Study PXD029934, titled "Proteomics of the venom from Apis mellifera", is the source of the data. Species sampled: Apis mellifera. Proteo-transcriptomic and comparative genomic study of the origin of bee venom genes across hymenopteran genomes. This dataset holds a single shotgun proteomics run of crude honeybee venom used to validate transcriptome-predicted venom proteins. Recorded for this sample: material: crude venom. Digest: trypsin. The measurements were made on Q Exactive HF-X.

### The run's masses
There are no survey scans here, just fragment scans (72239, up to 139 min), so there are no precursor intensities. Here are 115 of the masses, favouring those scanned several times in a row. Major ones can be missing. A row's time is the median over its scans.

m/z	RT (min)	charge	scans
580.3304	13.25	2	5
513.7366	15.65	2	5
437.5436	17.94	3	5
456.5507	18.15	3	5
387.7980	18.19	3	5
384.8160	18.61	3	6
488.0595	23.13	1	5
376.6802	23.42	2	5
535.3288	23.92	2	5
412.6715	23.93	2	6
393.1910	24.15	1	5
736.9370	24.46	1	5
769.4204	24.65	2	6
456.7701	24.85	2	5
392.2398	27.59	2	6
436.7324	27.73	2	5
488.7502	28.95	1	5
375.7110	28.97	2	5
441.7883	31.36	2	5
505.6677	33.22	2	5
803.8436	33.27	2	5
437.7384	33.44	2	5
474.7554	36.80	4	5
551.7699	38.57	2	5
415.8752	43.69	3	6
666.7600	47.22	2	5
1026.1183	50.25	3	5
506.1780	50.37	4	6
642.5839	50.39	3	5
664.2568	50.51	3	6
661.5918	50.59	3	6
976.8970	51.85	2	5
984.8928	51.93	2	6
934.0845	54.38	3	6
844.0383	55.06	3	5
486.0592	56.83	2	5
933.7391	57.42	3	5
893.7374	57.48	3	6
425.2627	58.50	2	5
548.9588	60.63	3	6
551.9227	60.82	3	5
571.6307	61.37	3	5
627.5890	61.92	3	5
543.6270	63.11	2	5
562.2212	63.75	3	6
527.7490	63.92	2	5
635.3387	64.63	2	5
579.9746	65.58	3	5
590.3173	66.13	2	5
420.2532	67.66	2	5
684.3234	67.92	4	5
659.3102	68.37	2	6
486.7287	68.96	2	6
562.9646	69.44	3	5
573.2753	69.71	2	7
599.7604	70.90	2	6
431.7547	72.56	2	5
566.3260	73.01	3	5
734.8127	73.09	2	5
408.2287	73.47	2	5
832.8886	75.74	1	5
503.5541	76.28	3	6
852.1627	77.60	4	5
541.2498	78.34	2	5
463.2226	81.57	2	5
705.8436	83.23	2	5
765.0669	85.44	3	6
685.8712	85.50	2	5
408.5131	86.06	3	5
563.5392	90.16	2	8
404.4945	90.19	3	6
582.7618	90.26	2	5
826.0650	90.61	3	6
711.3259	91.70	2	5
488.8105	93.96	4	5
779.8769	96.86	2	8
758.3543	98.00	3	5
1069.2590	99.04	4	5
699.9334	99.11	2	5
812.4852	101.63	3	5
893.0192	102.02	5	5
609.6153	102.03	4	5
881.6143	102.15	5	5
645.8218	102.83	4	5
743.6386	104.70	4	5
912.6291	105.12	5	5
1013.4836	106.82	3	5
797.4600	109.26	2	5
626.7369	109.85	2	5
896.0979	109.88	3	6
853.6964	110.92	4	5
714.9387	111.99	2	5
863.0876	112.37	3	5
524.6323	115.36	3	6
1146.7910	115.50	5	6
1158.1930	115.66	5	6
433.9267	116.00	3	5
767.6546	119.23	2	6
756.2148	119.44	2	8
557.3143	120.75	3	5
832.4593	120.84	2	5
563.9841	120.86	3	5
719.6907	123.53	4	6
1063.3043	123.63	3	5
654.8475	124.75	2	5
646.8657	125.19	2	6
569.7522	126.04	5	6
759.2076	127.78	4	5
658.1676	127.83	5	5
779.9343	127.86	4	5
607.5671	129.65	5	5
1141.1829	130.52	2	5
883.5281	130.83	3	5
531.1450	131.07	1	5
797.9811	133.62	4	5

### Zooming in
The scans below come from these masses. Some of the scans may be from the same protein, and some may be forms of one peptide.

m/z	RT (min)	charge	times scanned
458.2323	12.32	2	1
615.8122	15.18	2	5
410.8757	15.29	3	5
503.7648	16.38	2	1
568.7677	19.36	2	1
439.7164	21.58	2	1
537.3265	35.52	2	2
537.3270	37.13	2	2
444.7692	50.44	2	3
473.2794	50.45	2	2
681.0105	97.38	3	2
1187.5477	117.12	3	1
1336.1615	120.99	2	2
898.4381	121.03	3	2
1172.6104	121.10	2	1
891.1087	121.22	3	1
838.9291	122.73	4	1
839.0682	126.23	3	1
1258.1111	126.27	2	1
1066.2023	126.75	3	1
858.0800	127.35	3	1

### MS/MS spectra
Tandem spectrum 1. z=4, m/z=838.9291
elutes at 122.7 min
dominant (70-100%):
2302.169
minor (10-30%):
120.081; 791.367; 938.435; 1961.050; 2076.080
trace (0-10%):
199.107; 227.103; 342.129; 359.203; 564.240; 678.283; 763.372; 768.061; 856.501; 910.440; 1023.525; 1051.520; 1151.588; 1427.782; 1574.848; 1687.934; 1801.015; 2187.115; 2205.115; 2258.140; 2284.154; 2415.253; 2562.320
Putative IDs:
* RYEDNIFLPEDC[Carbamidomethyl]LLFTIELDRVLESPR: confident, 99%
Source protein: Venom acid phosphatase Acph-1 (Q5BLY5)
Peak identities: 359.20 y3+ +SPR, 856.50 y7+, 1427.78 y12+, 1574.85 y13+ +F, 1687.93 y14+ +L, 1801.02 y15+ +L, 1961.05 y16+ +C[Carbamidomethyl], 2076.08 y17+ +D, 2205.12 y18+ +E, 2302.17 y19+ +P, 1151.59 y19++, 768.06 y19+++, 2415.25 y20+ +L, 2562.32 y21+ +F, 564.24 b4+, 678.28 b5+ +N, 791.37 b6+ +I, 938.44 b7+ +F, 1051.52 b8+ +L, 2187.12 y18-H2O+, 2284.15 y19-H2O+, 763.37 a6+, 910.44 a7+, 1023.53 a8+, 199.11 internal-PE-CO, 227.10 internal-PE, 342.13 internal-PED, 120.08 Imm-F

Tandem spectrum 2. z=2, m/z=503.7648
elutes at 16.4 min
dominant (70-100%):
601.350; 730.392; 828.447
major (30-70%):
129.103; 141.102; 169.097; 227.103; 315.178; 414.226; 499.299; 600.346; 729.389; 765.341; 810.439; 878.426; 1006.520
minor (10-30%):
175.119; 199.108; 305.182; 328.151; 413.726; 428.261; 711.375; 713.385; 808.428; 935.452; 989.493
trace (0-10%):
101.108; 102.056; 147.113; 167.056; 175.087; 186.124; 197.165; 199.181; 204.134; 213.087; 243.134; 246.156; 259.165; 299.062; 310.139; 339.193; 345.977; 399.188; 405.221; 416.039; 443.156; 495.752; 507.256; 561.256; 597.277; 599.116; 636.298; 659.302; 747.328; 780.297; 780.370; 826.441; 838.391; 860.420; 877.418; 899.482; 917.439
Putative IDs:
* KLEEW[Oxidation]TGK: possible, 40%
* another sequence or form: possible, 60%
Source protein: Venom acid phosphatase Acph-1 (Q5BLY5), if the peptide is right
Peak identities: 147.11 y1+ +K, 204.13 y2+ +G, 305.18 y3+ +T, 507.26 y4+ +W[Oxidation], 636.30 y5+ +E, 765.34 y6+ +E, 878.43 y7+ +L, 860.42 b7+, 129.10 y1-H2O+, 186.12 y2-H2O+, 310.14 y5-NH3++, 747.33 y6-H2O+, 101.11 a1+, 1006.52 prec+, 102.06 Imm-E

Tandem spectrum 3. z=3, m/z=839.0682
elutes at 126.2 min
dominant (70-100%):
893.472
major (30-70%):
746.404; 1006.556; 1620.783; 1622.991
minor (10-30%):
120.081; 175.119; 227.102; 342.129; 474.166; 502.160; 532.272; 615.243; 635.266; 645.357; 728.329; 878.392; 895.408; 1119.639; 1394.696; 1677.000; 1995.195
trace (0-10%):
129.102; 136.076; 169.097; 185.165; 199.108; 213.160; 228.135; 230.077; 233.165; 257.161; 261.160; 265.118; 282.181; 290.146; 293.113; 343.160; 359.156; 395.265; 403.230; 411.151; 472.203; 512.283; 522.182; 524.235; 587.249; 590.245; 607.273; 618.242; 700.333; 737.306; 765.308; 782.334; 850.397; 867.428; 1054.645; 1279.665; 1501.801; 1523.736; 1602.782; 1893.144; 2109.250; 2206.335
Putative IDs:
* YEDNIFLPEDC[Carbamidomethyl]LLFTIELDR: probable, 90%
Source protein: Venom acid phosphatase Acph-1 (Q5BLY5)
Peak identities: 175.12 y1+ +R, 290.15 y2+ +D, 403.23 y3+ +L, 532.27 y4+ +E, 645.36 y5+ +I, 746.40 y6+ +T, 893.47 y7+ +F, 1006.56 y8+ +L, 1119.64 y9+ +L, 1279.67 y10+ +C[Carbamidomethyl], 1394.70 y11+ +D, 1523.74 y12+ +E, 1620.78 y13+ +P, 293.11 b2+ +YE, 522.18 b4+ +DN, 635.27 b5+ +I, 782.33 b6+ +F, 1602.78 y13-H2O+, 618.24 b5-NH3+, 765.31 b6-NH3+, 878.39 b7-NH3+, 265.12 a2+, 607.27 a5+, 199.11 internal-PE-CO, 227.10 internal-PE, 228.14 internal-NI, 230.08 internal-DN, 233.17 internal-IF-CO, 261.16 internal-IF, 342.13 internal-PED, 343.16 internal-DNI, 472.20 internal-EDNI, 502.16 internal-PEDC[Carbamidomethyl], 615.24 internal-PEDC[Carbamidomethyl]L, 728.33 internal-PEDC[Carbamidomethyl]LL, 120.08 Imm-F, 136.08 Imm-Y

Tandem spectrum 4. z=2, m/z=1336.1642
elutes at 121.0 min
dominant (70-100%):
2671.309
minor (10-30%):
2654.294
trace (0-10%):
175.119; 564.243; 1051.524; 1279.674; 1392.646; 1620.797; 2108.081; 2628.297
Against scan 3, this peptide measures about 156.13 Da heavier. Recurring here: that scan's y1+, y10+ and y13+.
Putative IDs:
* RYEDNIFLPEDC[Carbamidomethyl]LLFTIELDR: possible, 60%
* another sequence or form: possible, 40%
Source protein: Venom acid phosphatase Acph-1 (Q5BLY5), if the peptide is right
Peak identities: 175.12 y1+ +R, 1279.67 y10+, 1620.80 y13+ +PED, 2108.08 y17+, 564.24 b4+, 1051.52 b8+, 1392.65 b11+ +PED, 2671.31 prec+

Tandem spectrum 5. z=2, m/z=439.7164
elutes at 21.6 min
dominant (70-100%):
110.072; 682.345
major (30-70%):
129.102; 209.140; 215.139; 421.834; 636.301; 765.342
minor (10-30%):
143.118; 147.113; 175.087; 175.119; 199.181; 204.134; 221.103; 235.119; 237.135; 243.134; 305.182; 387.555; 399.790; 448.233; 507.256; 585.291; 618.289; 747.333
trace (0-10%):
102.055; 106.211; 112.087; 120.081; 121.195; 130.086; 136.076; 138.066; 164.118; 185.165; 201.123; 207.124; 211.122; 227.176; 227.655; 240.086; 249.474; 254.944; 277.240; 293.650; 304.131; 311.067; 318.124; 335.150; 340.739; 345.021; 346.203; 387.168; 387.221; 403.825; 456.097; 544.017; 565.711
Putative IDs:
* LEEW[Oxidation]TGK: probable, 90%
Source protein: Venom acid phosphatase Acph-1 (Q5BLY5)
Peak identities: 147.11 y1+ +K, 204.13 y2+ +G, 305.18 y3+ +T, 507.26 y4+ +W[Oxidation], 636.30 y5+ +E, 765.34 y6+ +E, 243.13 b2+ +LE, 129.10 y1-H2O+, 130.09 y1-NH3+, 618.29 y5-H2O+, 747.33 y6-H2O+, 215.14 a2+, 102.06 Imm-E

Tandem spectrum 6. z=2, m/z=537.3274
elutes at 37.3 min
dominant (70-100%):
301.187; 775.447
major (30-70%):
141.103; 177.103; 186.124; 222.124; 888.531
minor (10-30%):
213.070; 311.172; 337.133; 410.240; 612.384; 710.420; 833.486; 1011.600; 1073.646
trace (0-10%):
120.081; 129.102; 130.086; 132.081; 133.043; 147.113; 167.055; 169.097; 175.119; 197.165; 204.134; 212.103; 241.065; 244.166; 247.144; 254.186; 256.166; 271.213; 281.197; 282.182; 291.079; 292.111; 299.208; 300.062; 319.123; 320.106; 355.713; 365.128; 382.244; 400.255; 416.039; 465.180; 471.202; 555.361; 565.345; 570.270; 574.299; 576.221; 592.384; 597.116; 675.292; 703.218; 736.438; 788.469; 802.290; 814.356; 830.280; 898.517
Putative IDs:
* K[Carbamidomethyl]LYGGPLLR: probable, 85%
* [Carbamidomethyl]-KLYGGPLLR: unlikely, 5%
The site of the modification is ambiguous.
Source protein: Venom acid phosphatase Acph-1 (Q5BLY5)
Peak identities (top candidate): 175.12 y1+ +R, 555.36 y5+, 612.38 y6+ +G, 775.45 y7+ +Y, 888.53 y8+ +L, 299.21 b2+ +K[Carbamidomethyl]L, 281.20 b2-H2O+, 282.18 b2-NH3+, 271.21 a2+, 1073.65 prec+, 212.10 internal-GGP

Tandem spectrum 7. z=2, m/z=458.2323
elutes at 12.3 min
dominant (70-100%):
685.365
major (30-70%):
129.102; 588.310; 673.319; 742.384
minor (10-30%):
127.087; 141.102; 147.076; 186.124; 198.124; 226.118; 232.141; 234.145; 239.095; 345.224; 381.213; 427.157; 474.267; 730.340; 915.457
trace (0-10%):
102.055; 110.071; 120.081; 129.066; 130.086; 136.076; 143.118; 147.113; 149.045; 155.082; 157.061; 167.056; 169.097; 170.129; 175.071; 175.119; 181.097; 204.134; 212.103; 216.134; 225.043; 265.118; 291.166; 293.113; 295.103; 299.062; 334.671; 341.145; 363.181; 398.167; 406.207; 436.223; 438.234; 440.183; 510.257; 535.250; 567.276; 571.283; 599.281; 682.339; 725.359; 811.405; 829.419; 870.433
Putative IDs:
* [Carbamidomethyl]-GKYEFSK: possible, 40%
* GK[Carbamidomethyl]YEFSK: unlikely, 25%
* another sequence or form: unlikely, 35%
The site of the modification is ambiguous.
Source protein: Venom acid phosphatase Acph-1 (Q5BLY5), if the peptide is right
Peak identities (top candidate): 147.11 y1+ +K, 234.15 y2+ +S, 381.21 y3+ +F, 510.26 y4+ +E, 673.32 y5+ +Y, 406.21 b3+ +[Carbamidomethyl]-GKY, 535.25 b4+ +E, 129.10 y1-H2O+, 130.09 y1-NH3+, 216.13 y2-H2O+, 226.12 b2-NH3+, 915.46 prec+, 102.06 Imm-E, 120.08 Imm-F, 136.08 Imm-Y

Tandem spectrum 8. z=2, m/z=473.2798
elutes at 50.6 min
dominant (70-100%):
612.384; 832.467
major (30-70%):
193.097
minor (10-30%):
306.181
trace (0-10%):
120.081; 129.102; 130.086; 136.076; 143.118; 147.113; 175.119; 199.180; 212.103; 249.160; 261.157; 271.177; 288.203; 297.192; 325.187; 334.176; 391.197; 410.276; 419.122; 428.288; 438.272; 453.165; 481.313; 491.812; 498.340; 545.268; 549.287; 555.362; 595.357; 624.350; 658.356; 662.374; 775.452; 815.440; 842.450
Putative IDs: not identified

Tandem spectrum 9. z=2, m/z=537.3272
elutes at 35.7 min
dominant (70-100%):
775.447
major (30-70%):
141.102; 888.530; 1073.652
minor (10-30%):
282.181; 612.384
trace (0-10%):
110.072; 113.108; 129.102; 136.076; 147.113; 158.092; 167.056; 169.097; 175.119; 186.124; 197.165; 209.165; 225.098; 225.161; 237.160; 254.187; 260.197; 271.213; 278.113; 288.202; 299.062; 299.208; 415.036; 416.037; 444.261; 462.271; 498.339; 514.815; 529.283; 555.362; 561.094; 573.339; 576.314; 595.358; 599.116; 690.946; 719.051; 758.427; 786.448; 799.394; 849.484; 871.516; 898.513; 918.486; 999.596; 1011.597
The same precursor as scan 6, but 2 min earlier. Recurring here: that scan's b2+, y1+, y5+, y6+, y7+ and y8+.
Putative IDs:
* K[Carbamidomethyl]LYGGPLLR: likely, 65%
* [Carbamidomethyl]-KLYGGPLLR: unlikely, 25%
The site of the modification is ambiguous.
Source protein: Venom acid phosphatase Acph-1 (Q5BLY5)
Peak identities (top candidate): 175.12 y1+ +R, 288.20 y2+ +L, 498.34 y4+ +PL, 555.36 y5+ +G, 612.38 y6+ +G, 775.45 y7+ +Y, 888.53 y8+ +L, 299.21 b2+ +K[Carbamidomethyl]L, 462.27 b3+ +Y, 576.31 b5+ +GG, 786.45 b7+ +PL, 158.09 y1-NH3+, 595.36 y6-NH3+, 758.43 y7-NH3+, 282.18 b2-NH3+, 444.26 b3-H2O+, 271.21 a2+, 1073.65 prec+, 278.11 internal-YGG, 136.08 Imm-Y

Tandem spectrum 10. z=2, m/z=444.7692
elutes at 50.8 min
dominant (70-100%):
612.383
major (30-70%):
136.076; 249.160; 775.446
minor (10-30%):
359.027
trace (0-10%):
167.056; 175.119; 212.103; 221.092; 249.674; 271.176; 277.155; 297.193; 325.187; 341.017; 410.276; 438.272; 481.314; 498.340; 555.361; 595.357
Relative to scan 6, the neutral mass is about 185.12 Da lighter. Recurring here: that scan's y1+, y5+, y6+ and y7+.
Putative IDs:
* LYGGPLLR: confident, 99%
Source protein: Venom acid phosphatase Acph-1 (Q5BLY5)
Peak identities: 175.12 y1+ +R, 498.34 y4+ +PLL, 249.67 y4++, 555.36 y5+ +G, 612.38 y6+ +G, 775.45 y7+ +Y, 277.16 b2+ +LY, 271.18 y2-NH3+, 481.31 y4-NH3+, 595.36 y6-NH3+, 249.16 a2+, 212.10 internal-GGP, 221.09 internal-YG, 325.19 internal-GGPL, 136.08 Imm-Y

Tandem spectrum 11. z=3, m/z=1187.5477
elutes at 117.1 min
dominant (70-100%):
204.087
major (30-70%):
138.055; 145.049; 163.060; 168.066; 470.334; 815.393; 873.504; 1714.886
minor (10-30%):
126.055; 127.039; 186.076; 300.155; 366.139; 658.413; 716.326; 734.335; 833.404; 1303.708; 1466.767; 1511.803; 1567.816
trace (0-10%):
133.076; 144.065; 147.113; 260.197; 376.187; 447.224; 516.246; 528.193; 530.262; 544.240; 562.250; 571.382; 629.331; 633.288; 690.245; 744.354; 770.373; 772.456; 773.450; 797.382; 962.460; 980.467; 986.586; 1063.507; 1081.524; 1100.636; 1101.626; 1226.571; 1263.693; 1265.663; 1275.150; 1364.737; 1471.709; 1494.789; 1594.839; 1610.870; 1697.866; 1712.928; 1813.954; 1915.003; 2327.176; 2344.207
Putative IDs: no confident match

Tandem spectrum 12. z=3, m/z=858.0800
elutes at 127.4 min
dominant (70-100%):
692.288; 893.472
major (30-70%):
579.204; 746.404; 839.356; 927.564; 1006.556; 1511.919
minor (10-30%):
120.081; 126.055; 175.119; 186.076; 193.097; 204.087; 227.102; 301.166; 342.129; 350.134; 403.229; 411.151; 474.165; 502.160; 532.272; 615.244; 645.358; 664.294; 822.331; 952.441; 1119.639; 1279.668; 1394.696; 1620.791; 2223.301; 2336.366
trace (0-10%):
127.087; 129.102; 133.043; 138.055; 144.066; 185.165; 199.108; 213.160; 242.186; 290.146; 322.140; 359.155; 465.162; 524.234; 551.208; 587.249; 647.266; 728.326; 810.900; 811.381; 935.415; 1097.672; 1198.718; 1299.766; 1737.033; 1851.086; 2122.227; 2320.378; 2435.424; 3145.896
Relative to scan 3, this peptide measures about 57.04 Da heavier. The peaks in common include that scan's y5+, y6+, y7+, y8+, y9+, y10+, y11+ and y13+. Shifted by that mass: that scan's b4+ to 579.20, b5+ to 692.29, b6+ to 839.36.
Putative IDs:
* [Carbamidomethyl]-YEDNIFLPEDC[Carbamidomethyl]LLFTIELDR: possible, 55%
* YE[Carbamidomethyl]DNIFLPEDC[Carbamidomethyl]LLFTIELDR: unlikely, 15%
* another sequence or form: unlikely, 30%
The site of the modification is ambiguous.
Source protein: Venom acid phosphatase Acph-1 (Q5BLY5), if the peptide is right
Peak identities (top candidate): 175.12 y1+ +R, 290.15 y2+ +D, 403.23 y3+ +L, 532.27 y4+ +E, 645.36 y5+ +I, 746.40 y6+ +T, 893.47 y7+ +F, 1006.56 y8+ +L, 1119.64 y9+ +L, 1279.67 y10+ +C[Carbamidomethyl], 1394.70 y11+ +D, 1620.79 y13+ +PE, 810.90 y13++, 350.13 b2+ +[Carbamidomethyl]-YE, 465.16 b3+ +D, 579.20 b4+ +N, 692.29 b5+ +I, 839.36 b6+ +F, 952.44 b7+ +L, 822.33 b6-NH3+, 935.42 b7-NH3+, 193.10 a1+, 322.14 a2+, 551.21 a4+, 664.29 a5+, 199.11 internal-PE-CO, 227.10 internal-PE, 342.13 internal-PED, 502.16 internal-PEDC[Carbamidomethyl], 615.24 internal-PEDC[Carbamidomethyl]L, 728.33 internal-PEDC[Carbamidomethyl]LL, 120.08 Imm-F, 133.04 Imm-C(cam)

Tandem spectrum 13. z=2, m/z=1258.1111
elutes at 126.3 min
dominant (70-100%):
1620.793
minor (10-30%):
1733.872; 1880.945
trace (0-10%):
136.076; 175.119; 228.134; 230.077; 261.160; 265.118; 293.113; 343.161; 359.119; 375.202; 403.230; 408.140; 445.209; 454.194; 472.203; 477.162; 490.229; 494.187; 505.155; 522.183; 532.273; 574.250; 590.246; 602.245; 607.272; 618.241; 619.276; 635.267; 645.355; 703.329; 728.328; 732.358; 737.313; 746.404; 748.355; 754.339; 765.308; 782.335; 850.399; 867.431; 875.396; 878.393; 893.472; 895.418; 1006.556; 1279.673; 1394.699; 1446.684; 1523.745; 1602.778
Same neutral mass as scan 3, in a different charge state and at about the same time. Shared peaks include that scan's y5+, y6+, y7+, y8+, y10+, y11+, y12+ and y13+.
Putative IDs:
* YEDNIFLPEDC[Carbamidomethyl]LLFTIELDR: confident, 99%
Source protein: Venom acid phosphatase Acph-1 (Q5BLY5)
Peak identities: 175.12 y1+ +R, 403.23 y3+ +LD, 532.27 y4+ +E, 645.36 y5+ +I, 746.40 y6+ +T, 893.47 y7+ +F, 1006.56 y8+ +L, 1279.67 y10+ +C[Carbamidomethyl]L, 1394.70 y11+ +D, 1523.75 y12+ +E, 1620.79 y13+ +P, 1733.87 y14+ +L, 1880.95 y15+ +F, 293.11 b2+ +YE, 408.14 b3+ +D, 522.18 b4+ +N, 635.27 b5+ +I, 782.34 b6+ +F, 895.42 b7+ +L, 1602.78 y13-H2O+, 505.16 b4-NH3+, 618.24 b5-NH3+, 765.31 b6-NH3+, 878.39 b7-NH3+, 265.12 a2+, 494.19 a4+, 607.27 a5+, 754.34 a6+, 228.13 internal-NI, 230.08 internal-DN, 261.16 internal-IF, 343.16 internal-DNI, 359.12 internal-EDN, 375.20 internal-NIF, 472.20 internal-EDNI, 490.23 internal-DNIF, 728.33 internal-PEDC[Carbamidomethyl]LL, 136.08 Imm-Y

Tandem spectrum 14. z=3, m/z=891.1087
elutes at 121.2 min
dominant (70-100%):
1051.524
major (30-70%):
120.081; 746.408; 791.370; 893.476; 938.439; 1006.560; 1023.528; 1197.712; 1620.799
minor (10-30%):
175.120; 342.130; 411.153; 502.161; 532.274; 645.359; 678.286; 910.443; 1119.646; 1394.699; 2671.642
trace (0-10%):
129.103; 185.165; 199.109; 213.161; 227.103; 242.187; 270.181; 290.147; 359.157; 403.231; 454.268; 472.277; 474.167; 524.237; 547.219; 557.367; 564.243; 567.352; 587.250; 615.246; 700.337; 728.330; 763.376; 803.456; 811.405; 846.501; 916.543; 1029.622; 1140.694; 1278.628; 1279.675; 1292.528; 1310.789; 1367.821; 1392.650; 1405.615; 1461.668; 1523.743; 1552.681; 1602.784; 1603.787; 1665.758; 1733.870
Against scan 13, this peptide measures about 156.10 Da heavier. Recurring here: scan 13's y6+, y7+, y8+, y10+, y11+, y12+, y13+ and y14+. Moved by the same mass: scan 13's b3+ to 564.24 (b4+ here), b4+ to 678.29 (b5+ here), b5+ to 791.37 (b6+ here), b6+ to 938.44 (b7+ here), b7+ to 1051.52 (b8+ here).
Putative IDs:
* RYEDNIFLPEDC[Carbamidomethyl]LLFTIELDR: confident, 99%
Source protein: Venom acid phosphatase Acph-1 (Q5BLY5)
Peak identities: 175.12 y1+ +R, 290.15 y2+ +D, 403.23 y3+ +L, 532.27 y4+ +E, 645.36 y5+ +I, 746.41 y6+ +T, 893.48 y7+ +F, 1006.56 y8+ +L, 1119.65 y9+ +L, 1279.68 y10+ +C[Carbamidomethyl], 1394.70 y11+ +D, 1523.74 y12+ +E, 1620.80 y13+ +P, 1733.87 y14+ +L, 564.24 b4+, 678.29 b5+ +N, 791.37 b6+ +I, 938.44 b7+ +F, 1051.52 b8+ +L, 1392.65 b11+ +PED, 1552.68 b12+ +C[Carbamidomethyl], 1665.76 b13+ +L, 1602.78 y13-H2O+, 547.22 b4-NH3+, 763.38 a6+, 910.44 a7+, 1023.53 a8+, 199.11 internal-PE-CO, 227.10 internal-PE, 342.13 internal-PED, 502.16 internal-PEDC[Carbamidomethyl], 615.25 internal-PEDC[Carbamidomethyl]L, 728.33 internal-PEDC[Carbamidomethyl]LL, 120.08 Imm-F, 1603.79 y13-H2O+ 13C

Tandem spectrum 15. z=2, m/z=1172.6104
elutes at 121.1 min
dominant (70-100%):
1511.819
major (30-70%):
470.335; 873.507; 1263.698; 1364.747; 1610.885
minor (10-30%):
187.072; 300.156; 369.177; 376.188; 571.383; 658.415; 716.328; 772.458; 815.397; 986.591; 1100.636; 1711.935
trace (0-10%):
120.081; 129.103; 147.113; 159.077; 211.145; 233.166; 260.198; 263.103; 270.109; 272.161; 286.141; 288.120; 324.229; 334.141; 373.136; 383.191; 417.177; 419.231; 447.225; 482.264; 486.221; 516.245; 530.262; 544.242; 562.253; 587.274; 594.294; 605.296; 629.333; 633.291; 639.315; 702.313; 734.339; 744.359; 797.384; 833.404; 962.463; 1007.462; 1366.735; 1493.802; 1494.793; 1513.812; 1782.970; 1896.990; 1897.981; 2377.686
Putative IDs:
* GELFDATVFTYNITNSTPLLK: confident, 99%
Source protein: Venom acid phosphatase Acph-1 (Q5BLY5)
Peak identities: 147.11 y1+ +K, 260.20 y2+ +L, 470.34 y4+ +PL, 571.38 y5+ +T, 658.42 y6+ +S, 772.46 y7+ +N, 873.51 y8+ +T, 986.59 y9+ +I, 1100.64 y10+ +N, 1263.70 y11+ +Y, 1364.75 y12+ +T, 1511.82 y13+ +F, 1610.89 y14+ +V, 1711.94 y15+ +T, 1782.97 y16+ +A, 1897.98 y17+ +D, 187.07 b2+ +GE, 300.16 b3+ +L, 447.23 b4+ +F, 562.25 b5+ +D, 633.29 b6+ +A, 734.34 b7+ +T, 833.40 b8+ +V, 129.10 y1-H2O+, 1493.80 y13-H2O+, 1494.79 y13-NH3+, 544.24 b5-H2O+, 716.33 b7-H2O+, 815.40 b8-H2O+, 962.46 b9-H2O+, 159.08 a2+, 272.16 a3+, 419.23 a4+, 605.30 a6+, 211.15 internal-PL, 263.10 internal-FD, 270.11 internal-DAT-H2O, 286.14 internal-STP, 288.12 internal-DAT, 324.23 internal-PLL, 334.14 internal-FDA, 376.19 internal-LFD, 120.08 Imm-F

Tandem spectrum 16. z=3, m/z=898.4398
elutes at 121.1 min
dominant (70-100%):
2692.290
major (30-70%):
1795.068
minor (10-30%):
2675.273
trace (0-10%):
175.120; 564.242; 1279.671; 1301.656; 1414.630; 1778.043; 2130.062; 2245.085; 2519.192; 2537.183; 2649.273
Putative IDs:
* RYEDNIFLPEDC[Carbamidomethyl]LLFTIELDR, carrying a sodium ion in place of a proton (+21.982 Da) at an undetermined site: possible, 40%
* another sequence or form: possible, 60%
Source protein: Venom acid phosphatase Acph-1 (Q5BLY5), if the peptide is right
Peak identities: 175.12 y1+ +R, 1279.67 y10+, 2130.06 y17+, 2245.09 y18+ +D, 2537.18 y20+ +YE, 564.24 b4+, 1414.63 b11+, 2519.19 b20+

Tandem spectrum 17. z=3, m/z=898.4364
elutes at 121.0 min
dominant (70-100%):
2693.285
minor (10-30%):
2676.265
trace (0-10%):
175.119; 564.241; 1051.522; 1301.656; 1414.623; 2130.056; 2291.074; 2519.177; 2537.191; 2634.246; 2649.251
Putative IDs:
* RYEDNIFLPEDC[Carbamidomethyl]LLFTIELDR and a sodium ion in place of a proton (+21.982 Da), position not fixed by the fragments: possible, 40%
* another sequence or form: possible, 60%
Source protein: Venom acid phosphatase Acph-1 (Q5BLY5), if the peptide is right
Peak identities: 175.12 y1+ +R, 2130.06 y17+, 2537.19 y20+ +YED, 564.24 b4+, 1051.52 b8+, 1414.62 b11+ +PED[Cation:Na], 2291.07 b18+, 2519.18 b20+ +LD, 2693.29 prec+

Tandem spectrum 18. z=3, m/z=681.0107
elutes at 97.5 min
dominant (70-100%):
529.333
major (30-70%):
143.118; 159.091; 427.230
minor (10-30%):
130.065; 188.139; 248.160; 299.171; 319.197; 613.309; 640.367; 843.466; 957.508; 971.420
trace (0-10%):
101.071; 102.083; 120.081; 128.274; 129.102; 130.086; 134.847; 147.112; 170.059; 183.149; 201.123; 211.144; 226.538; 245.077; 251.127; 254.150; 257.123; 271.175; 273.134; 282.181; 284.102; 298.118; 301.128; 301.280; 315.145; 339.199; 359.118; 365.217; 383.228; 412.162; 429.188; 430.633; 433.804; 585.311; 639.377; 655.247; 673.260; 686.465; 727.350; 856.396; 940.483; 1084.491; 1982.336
Putative IDs:
* [Carbamidomethyl]-LQQWNEDLNWQPIATK: likely, 75%
* another sequence or form: unlikely, 25%
Source protein: Venom acid phosphatase Acph-1 (Q5BLY5), if the peptide is right
Peak identities: 147.11 y1+ +K, 248.16 y2+ +T, 319.20 y3+ +A, 529.33 y5+ +PI, 843.47 y7+ +WQ, 957.51 y8+ +N, 299.17 b2+ +[Carbamidomethyl]-LQ, 427.23 b3+ +Q, 613.31 b4+ +W, 727.35 b5+ +N, 856.40 b6+ +E, 971.42 b7+ +D, 129.10 y1-H2O+, 130.09 y1-NH3+, 639.38 y6-H2O+, 640.37 y6-NH3+, 940.48 y8-NH3+, 143.12 a1+, 271.18 a2+, 585.31 a4+, 183.15 internal-PI-CO, 211.14 internal-PI, 245.08 internal-ED, 257.12 internal-QQ, 273.13 internal-WN-CO, 282.18 internal-PIA, 301.13 internal-WN, 315.15 internal-QW, 339.20 internal-QPI, 359.12 internal-NED, 383.23 internal-PIAT, 429.19 internal-QWN, 101.07 Imm-Q, 159.09 Imm-W

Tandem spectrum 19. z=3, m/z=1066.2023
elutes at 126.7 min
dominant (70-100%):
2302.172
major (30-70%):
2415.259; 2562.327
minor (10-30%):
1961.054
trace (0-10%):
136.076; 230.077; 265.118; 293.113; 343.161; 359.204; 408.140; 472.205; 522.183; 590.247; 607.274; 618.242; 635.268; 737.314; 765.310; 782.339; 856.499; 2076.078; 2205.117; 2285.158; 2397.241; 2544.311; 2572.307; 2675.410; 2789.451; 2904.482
Against scan 1, the neutral mass is about 156.10 Da lighter. The peaks in common include scan 1's y3+, y7+, y16+, y17+, y18+, y19+, y20+ and y21+. Moved by the same mass: scan 1's b4+ to 408.14 (b3+ here), b5+ to 522.18 (b4+ here), b6+ to 635.27 (b5+ here), b7+ to 782.34 (b6+ here).
Putative IDs:
* YEDNIFLPEDC[Carbamidomethyl]LLFTIELDRVLESPR: probable, 90%
Source protein: Venom acid phosphatase Acph-1 (Q5BLY5)
Peak identities: 359.20 y3+ +SPR, 856.50 y7+, 1961.05 y16+, 2076.08 y17+ +D, 2205.12 y18+ +E, 2302.17 y19+ +P, 2415.26 y20+ +L, 2562.33 y21+ +F, 2675.41 y22+ +I, 2789.45 y23+ +N, 2904.48 y24+ +D, 293.11 b2+ +YE, 408.14 b3+ +D, 522.18 b4+ +N, 635.27 b5+ +I, 782.34 b6+ +F, 2285.16 y19-NH3+, 2397.24 y20-H2O+, 2544.31 y21-H2O+, 618.24 b5-NH3+, 765.31 b6-NH3+, 265.12 a2+, 607.27 a5+, 230.08 internal-DN, 343.16 internal-DNI, 472.21 internal-EDNI, 136.08 Imm-Y

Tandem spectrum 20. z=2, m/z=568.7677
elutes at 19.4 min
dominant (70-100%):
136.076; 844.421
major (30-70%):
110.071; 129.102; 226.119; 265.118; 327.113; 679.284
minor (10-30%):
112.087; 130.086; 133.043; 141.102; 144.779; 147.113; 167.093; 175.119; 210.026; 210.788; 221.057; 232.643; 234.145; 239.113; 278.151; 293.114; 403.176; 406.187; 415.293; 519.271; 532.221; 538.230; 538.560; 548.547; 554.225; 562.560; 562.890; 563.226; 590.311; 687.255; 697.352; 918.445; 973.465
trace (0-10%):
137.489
Putative IDs:
* YEFSK[Carbamidomethyl]YDK: possible, 45%
* YEFSKYD[Carbamidomethyl]K: unlikely, 30%
* another sequence or form: unlikely, 25%
The site of the modification is ambiguous.
Source protein: Venom acid phosphatase Acph-1 (Q5BLY5), if the peptide is right
Peak identities (top candidate): 147.11 y1+ +K, 697.35 y5+, 844.42 y6+ +F, 973.47 y7+ +E, 293.11 b2+ +YE, 129.10 y1-H2O+, 130.09 y1-NH3+, 265.12 a2+, 136.08 Imm-Y

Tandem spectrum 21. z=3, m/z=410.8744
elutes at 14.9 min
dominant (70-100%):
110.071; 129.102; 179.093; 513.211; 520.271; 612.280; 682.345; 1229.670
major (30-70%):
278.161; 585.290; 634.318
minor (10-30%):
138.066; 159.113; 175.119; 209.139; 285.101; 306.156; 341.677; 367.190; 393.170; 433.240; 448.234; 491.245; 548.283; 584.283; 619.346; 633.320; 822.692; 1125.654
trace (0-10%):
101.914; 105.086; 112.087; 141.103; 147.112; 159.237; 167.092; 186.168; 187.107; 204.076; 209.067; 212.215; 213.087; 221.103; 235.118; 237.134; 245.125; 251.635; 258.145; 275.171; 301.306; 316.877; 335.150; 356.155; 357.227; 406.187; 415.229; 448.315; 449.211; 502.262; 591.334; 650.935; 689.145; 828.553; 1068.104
Putative IDs:
* HM[Oxidation]LDVVSGTQK: probable, 90%
Source protein: Venom acid phosphatase Acph-1 (Q5BLY5)
Peak identities: 147.11 y1+ +K, 275.17 y2+ +Q, 433.24 y4+ +GT, 520.27 y5+ +S, 619.35 y6+ +V, 285.10 b2+ +HM[Oxidation], 513.21 b4+ +LD, 612.28 b5+ +V, 129.10 y1-H2O+, 258.15 y2-NH3+, 415.23 y4-H2O+, 502.26 y5-H2O+, 251.64 y5-H2O++, 221.10 b2-CH4SO+, 449.21 b4-CH4SO+, 548.28 b5-CH4SO+, 584.28 a5+, 110.07 Imm-H

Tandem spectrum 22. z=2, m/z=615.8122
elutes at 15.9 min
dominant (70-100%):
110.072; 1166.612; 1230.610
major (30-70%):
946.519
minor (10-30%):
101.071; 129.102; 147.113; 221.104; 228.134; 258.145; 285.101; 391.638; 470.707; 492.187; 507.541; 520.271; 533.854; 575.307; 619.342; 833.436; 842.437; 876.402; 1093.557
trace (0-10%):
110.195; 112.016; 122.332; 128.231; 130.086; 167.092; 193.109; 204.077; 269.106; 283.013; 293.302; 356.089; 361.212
Same neutral mass as scan 21, in a different charge state. Recurring here: scan 21's b2+, y1+, y5+ and y6+.
Putative IDs:
* HM[Oxidation]LDVVSGTQK: confident, 99%
Source protein: Venom acid phosphatase Acph-1 (Q5BLY5)
Peak identities: 147.11 y1+ +K, 520.27 y5+, 619.34 y6+ +V, 833.44 y8+ +DV, 946.52 y9+ +L, 1093.56 y10+ +M[Oxidation], 285.10 b2+ +HM[Oxidation], 129.10 y1-H2O+, 130.09 y1-NH3+, 258.15 y2-NH3+, 221.10 b2-CH4SO+, 1230.61 prec+, 101.07 Imm-Q, 110.07 Imm-H

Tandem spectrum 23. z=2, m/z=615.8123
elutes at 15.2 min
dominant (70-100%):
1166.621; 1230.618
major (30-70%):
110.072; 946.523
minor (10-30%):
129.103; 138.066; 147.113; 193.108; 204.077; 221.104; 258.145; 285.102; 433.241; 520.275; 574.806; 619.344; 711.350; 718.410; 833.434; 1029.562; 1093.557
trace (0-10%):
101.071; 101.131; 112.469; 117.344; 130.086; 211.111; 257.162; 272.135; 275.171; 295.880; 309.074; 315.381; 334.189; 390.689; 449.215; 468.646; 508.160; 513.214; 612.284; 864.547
Same precursor as scan 22. The peaks in common include scan 22's b2+, y1+, y5+, y6+, y8+, y9+ and y10+.
Putative IDs:
* HM[Oxidation]LDVVSGTQK: confident, 99%
Source protein: Venom acid phosphatase Acph-1 (Q5BLY5)
Peak identities: 147.11 y1+ +K, 275.17 y2+ +Q, 433.24 y4+ +GT, 520.28 y5+ +S, 619.34 y6+ +V, 718.41 y7+ +V, 833.43 y8+ +D, 946.52 y9+ +L, 1093.56 y10+ +M[Oxidation], 285.10 b2+ +HM[Oxidation], 513.21 b4+ +LD, 612.28 b5+ +V, 711.35 b6+ +V, 129.10 y1-H2O+, 130.09 y1-NH3+, 257.16 y2-H2O+, 258.15 y2-NH3+, 1029.56 y10-CH4SO+, 221.10 b2-CH4SO+, 334.19 b3-CH4SO+, 449.22 b4-CH4SO+, 390.69 b7-H2O++, 1230.62 prec+, 101.07 Imm-Q, 110.07 Imm-H

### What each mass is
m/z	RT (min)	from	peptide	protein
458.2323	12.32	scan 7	[Carbamidomethyl]-GKYEFSK (only a guess)	Venom acid phosphatase Acph-1 (Q5BLY5), if the peptide is right
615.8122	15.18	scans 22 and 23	HM[Oxidation]LDVVSGTQK	Venom acid phosphatase Acph-1 (Q5BLY5)
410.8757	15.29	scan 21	HM[Oxidation]LDVVSGTQK	Venom acid phosphatase Acph-1 (Q5BLY5)
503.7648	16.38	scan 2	KLEEW[Oxidation]TGK (only a guess)	Venom acid phosphatase Acph-1 (Q5BLY5), if the peptide is right
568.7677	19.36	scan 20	YEFSK[Carbamidomethyl]YDK (only a guess)	Venom acid phosphatase Acph-1 (Q5BLY5), if the peptide is right
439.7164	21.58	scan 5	LEEW[Oxidation]TGK	Venom acid phosphatase Acph-1 (Q5BLY5)
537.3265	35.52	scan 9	K[Carbamidomethyl]LYGGPLLR (site uncertain)	Venom acid phosphatase Acph-1 (Q5BLY5)
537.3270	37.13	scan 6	K[Carbamidomethyl]LYGGPLLR (site uncertain)	Venom acid phosphatase Acph-1 (Q5BLY5)
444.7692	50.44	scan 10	LYGGPLLR	Venom acid phosphatase Acph-1 (Q5BLY5)
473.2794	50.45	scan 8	unassigned	-
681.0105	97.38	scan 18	[Carbamidomethyl]-LQQWNEDLNWQPIATK (uncertain)	Venom acid phosphatase Acph-1 (Q5BLY5), if the peptide is right
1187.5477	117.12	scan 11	unassigned	-
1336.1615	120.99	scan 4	RYEDNIFLPEDC[Carbamidomethyl]LLFTIELDR (uncertain)	Venom acid phosphatase Acph-1 (Q5BLY5), if the peptide is right
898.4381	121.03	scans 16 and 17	RYEDNIFLPEDC[Carbamidomethyl]LLFTIELDR with a sodium ion in place of a proton (+21.982 Da); the site is not settled (only a guess)	Venom acid phosphatase Acph-1 (Q5BLY5), if the peptide is right
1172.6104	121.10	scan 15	GELFDATVFTYNITNSTPLLK	Venom acid phosphatase Acph-1 (Q5BLY5)
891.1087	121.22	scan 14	RYEDNIFLPEDC[Carbamidomethyl]LLFTIELDR	Venom acid phosphatase Acph-1 (Q5BLY5)
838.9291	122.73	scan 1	RYEDNIFLPEDC[Carbamidomethyl]LLFTIELDRVLESPR	Venom acid phosphatase Acph-1 (Q5BLY5)
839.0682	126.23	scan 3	YEDNIFLPEDC[Carbamidomethyl]LLFTIELDR	Venom acid phosphatase Acph-1 (Q5BLY5)
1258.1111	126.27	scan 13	YEDNIFLPEDC[Carbamidomethyl]LLFTIELDR	Venom acid phosphatase Acph-1 (Q5BLY5)
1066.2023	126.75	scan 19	YEDNIFLPEDC[Carbamidomethyl]LLFTIELDRVLESPR	Venom acid phosphatase Acph-1 (Q5BLY5)
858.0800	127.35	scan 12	[Carbamidomethyl]-YEDNIFLPEDC[Carbamidomethyl]LLFTIELDR (uncertain)	Venom acid phosphatase Acph-1 (Q5BLY5), if the peptide is right

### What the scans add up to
- Scans 1, 3, 5, 6, 9, 10, 13, 14, 15, 19, 21, 22 and 23: 9 peptides of Venom acid phosphatase Acph-1 (Q5BLY5). These scans cover residues 134-160, 175-181, 217-246 and 251-261 of its 388 residues. Scans 2, 4, 7, 12, 16, 17, 18 and 20 may belong here too.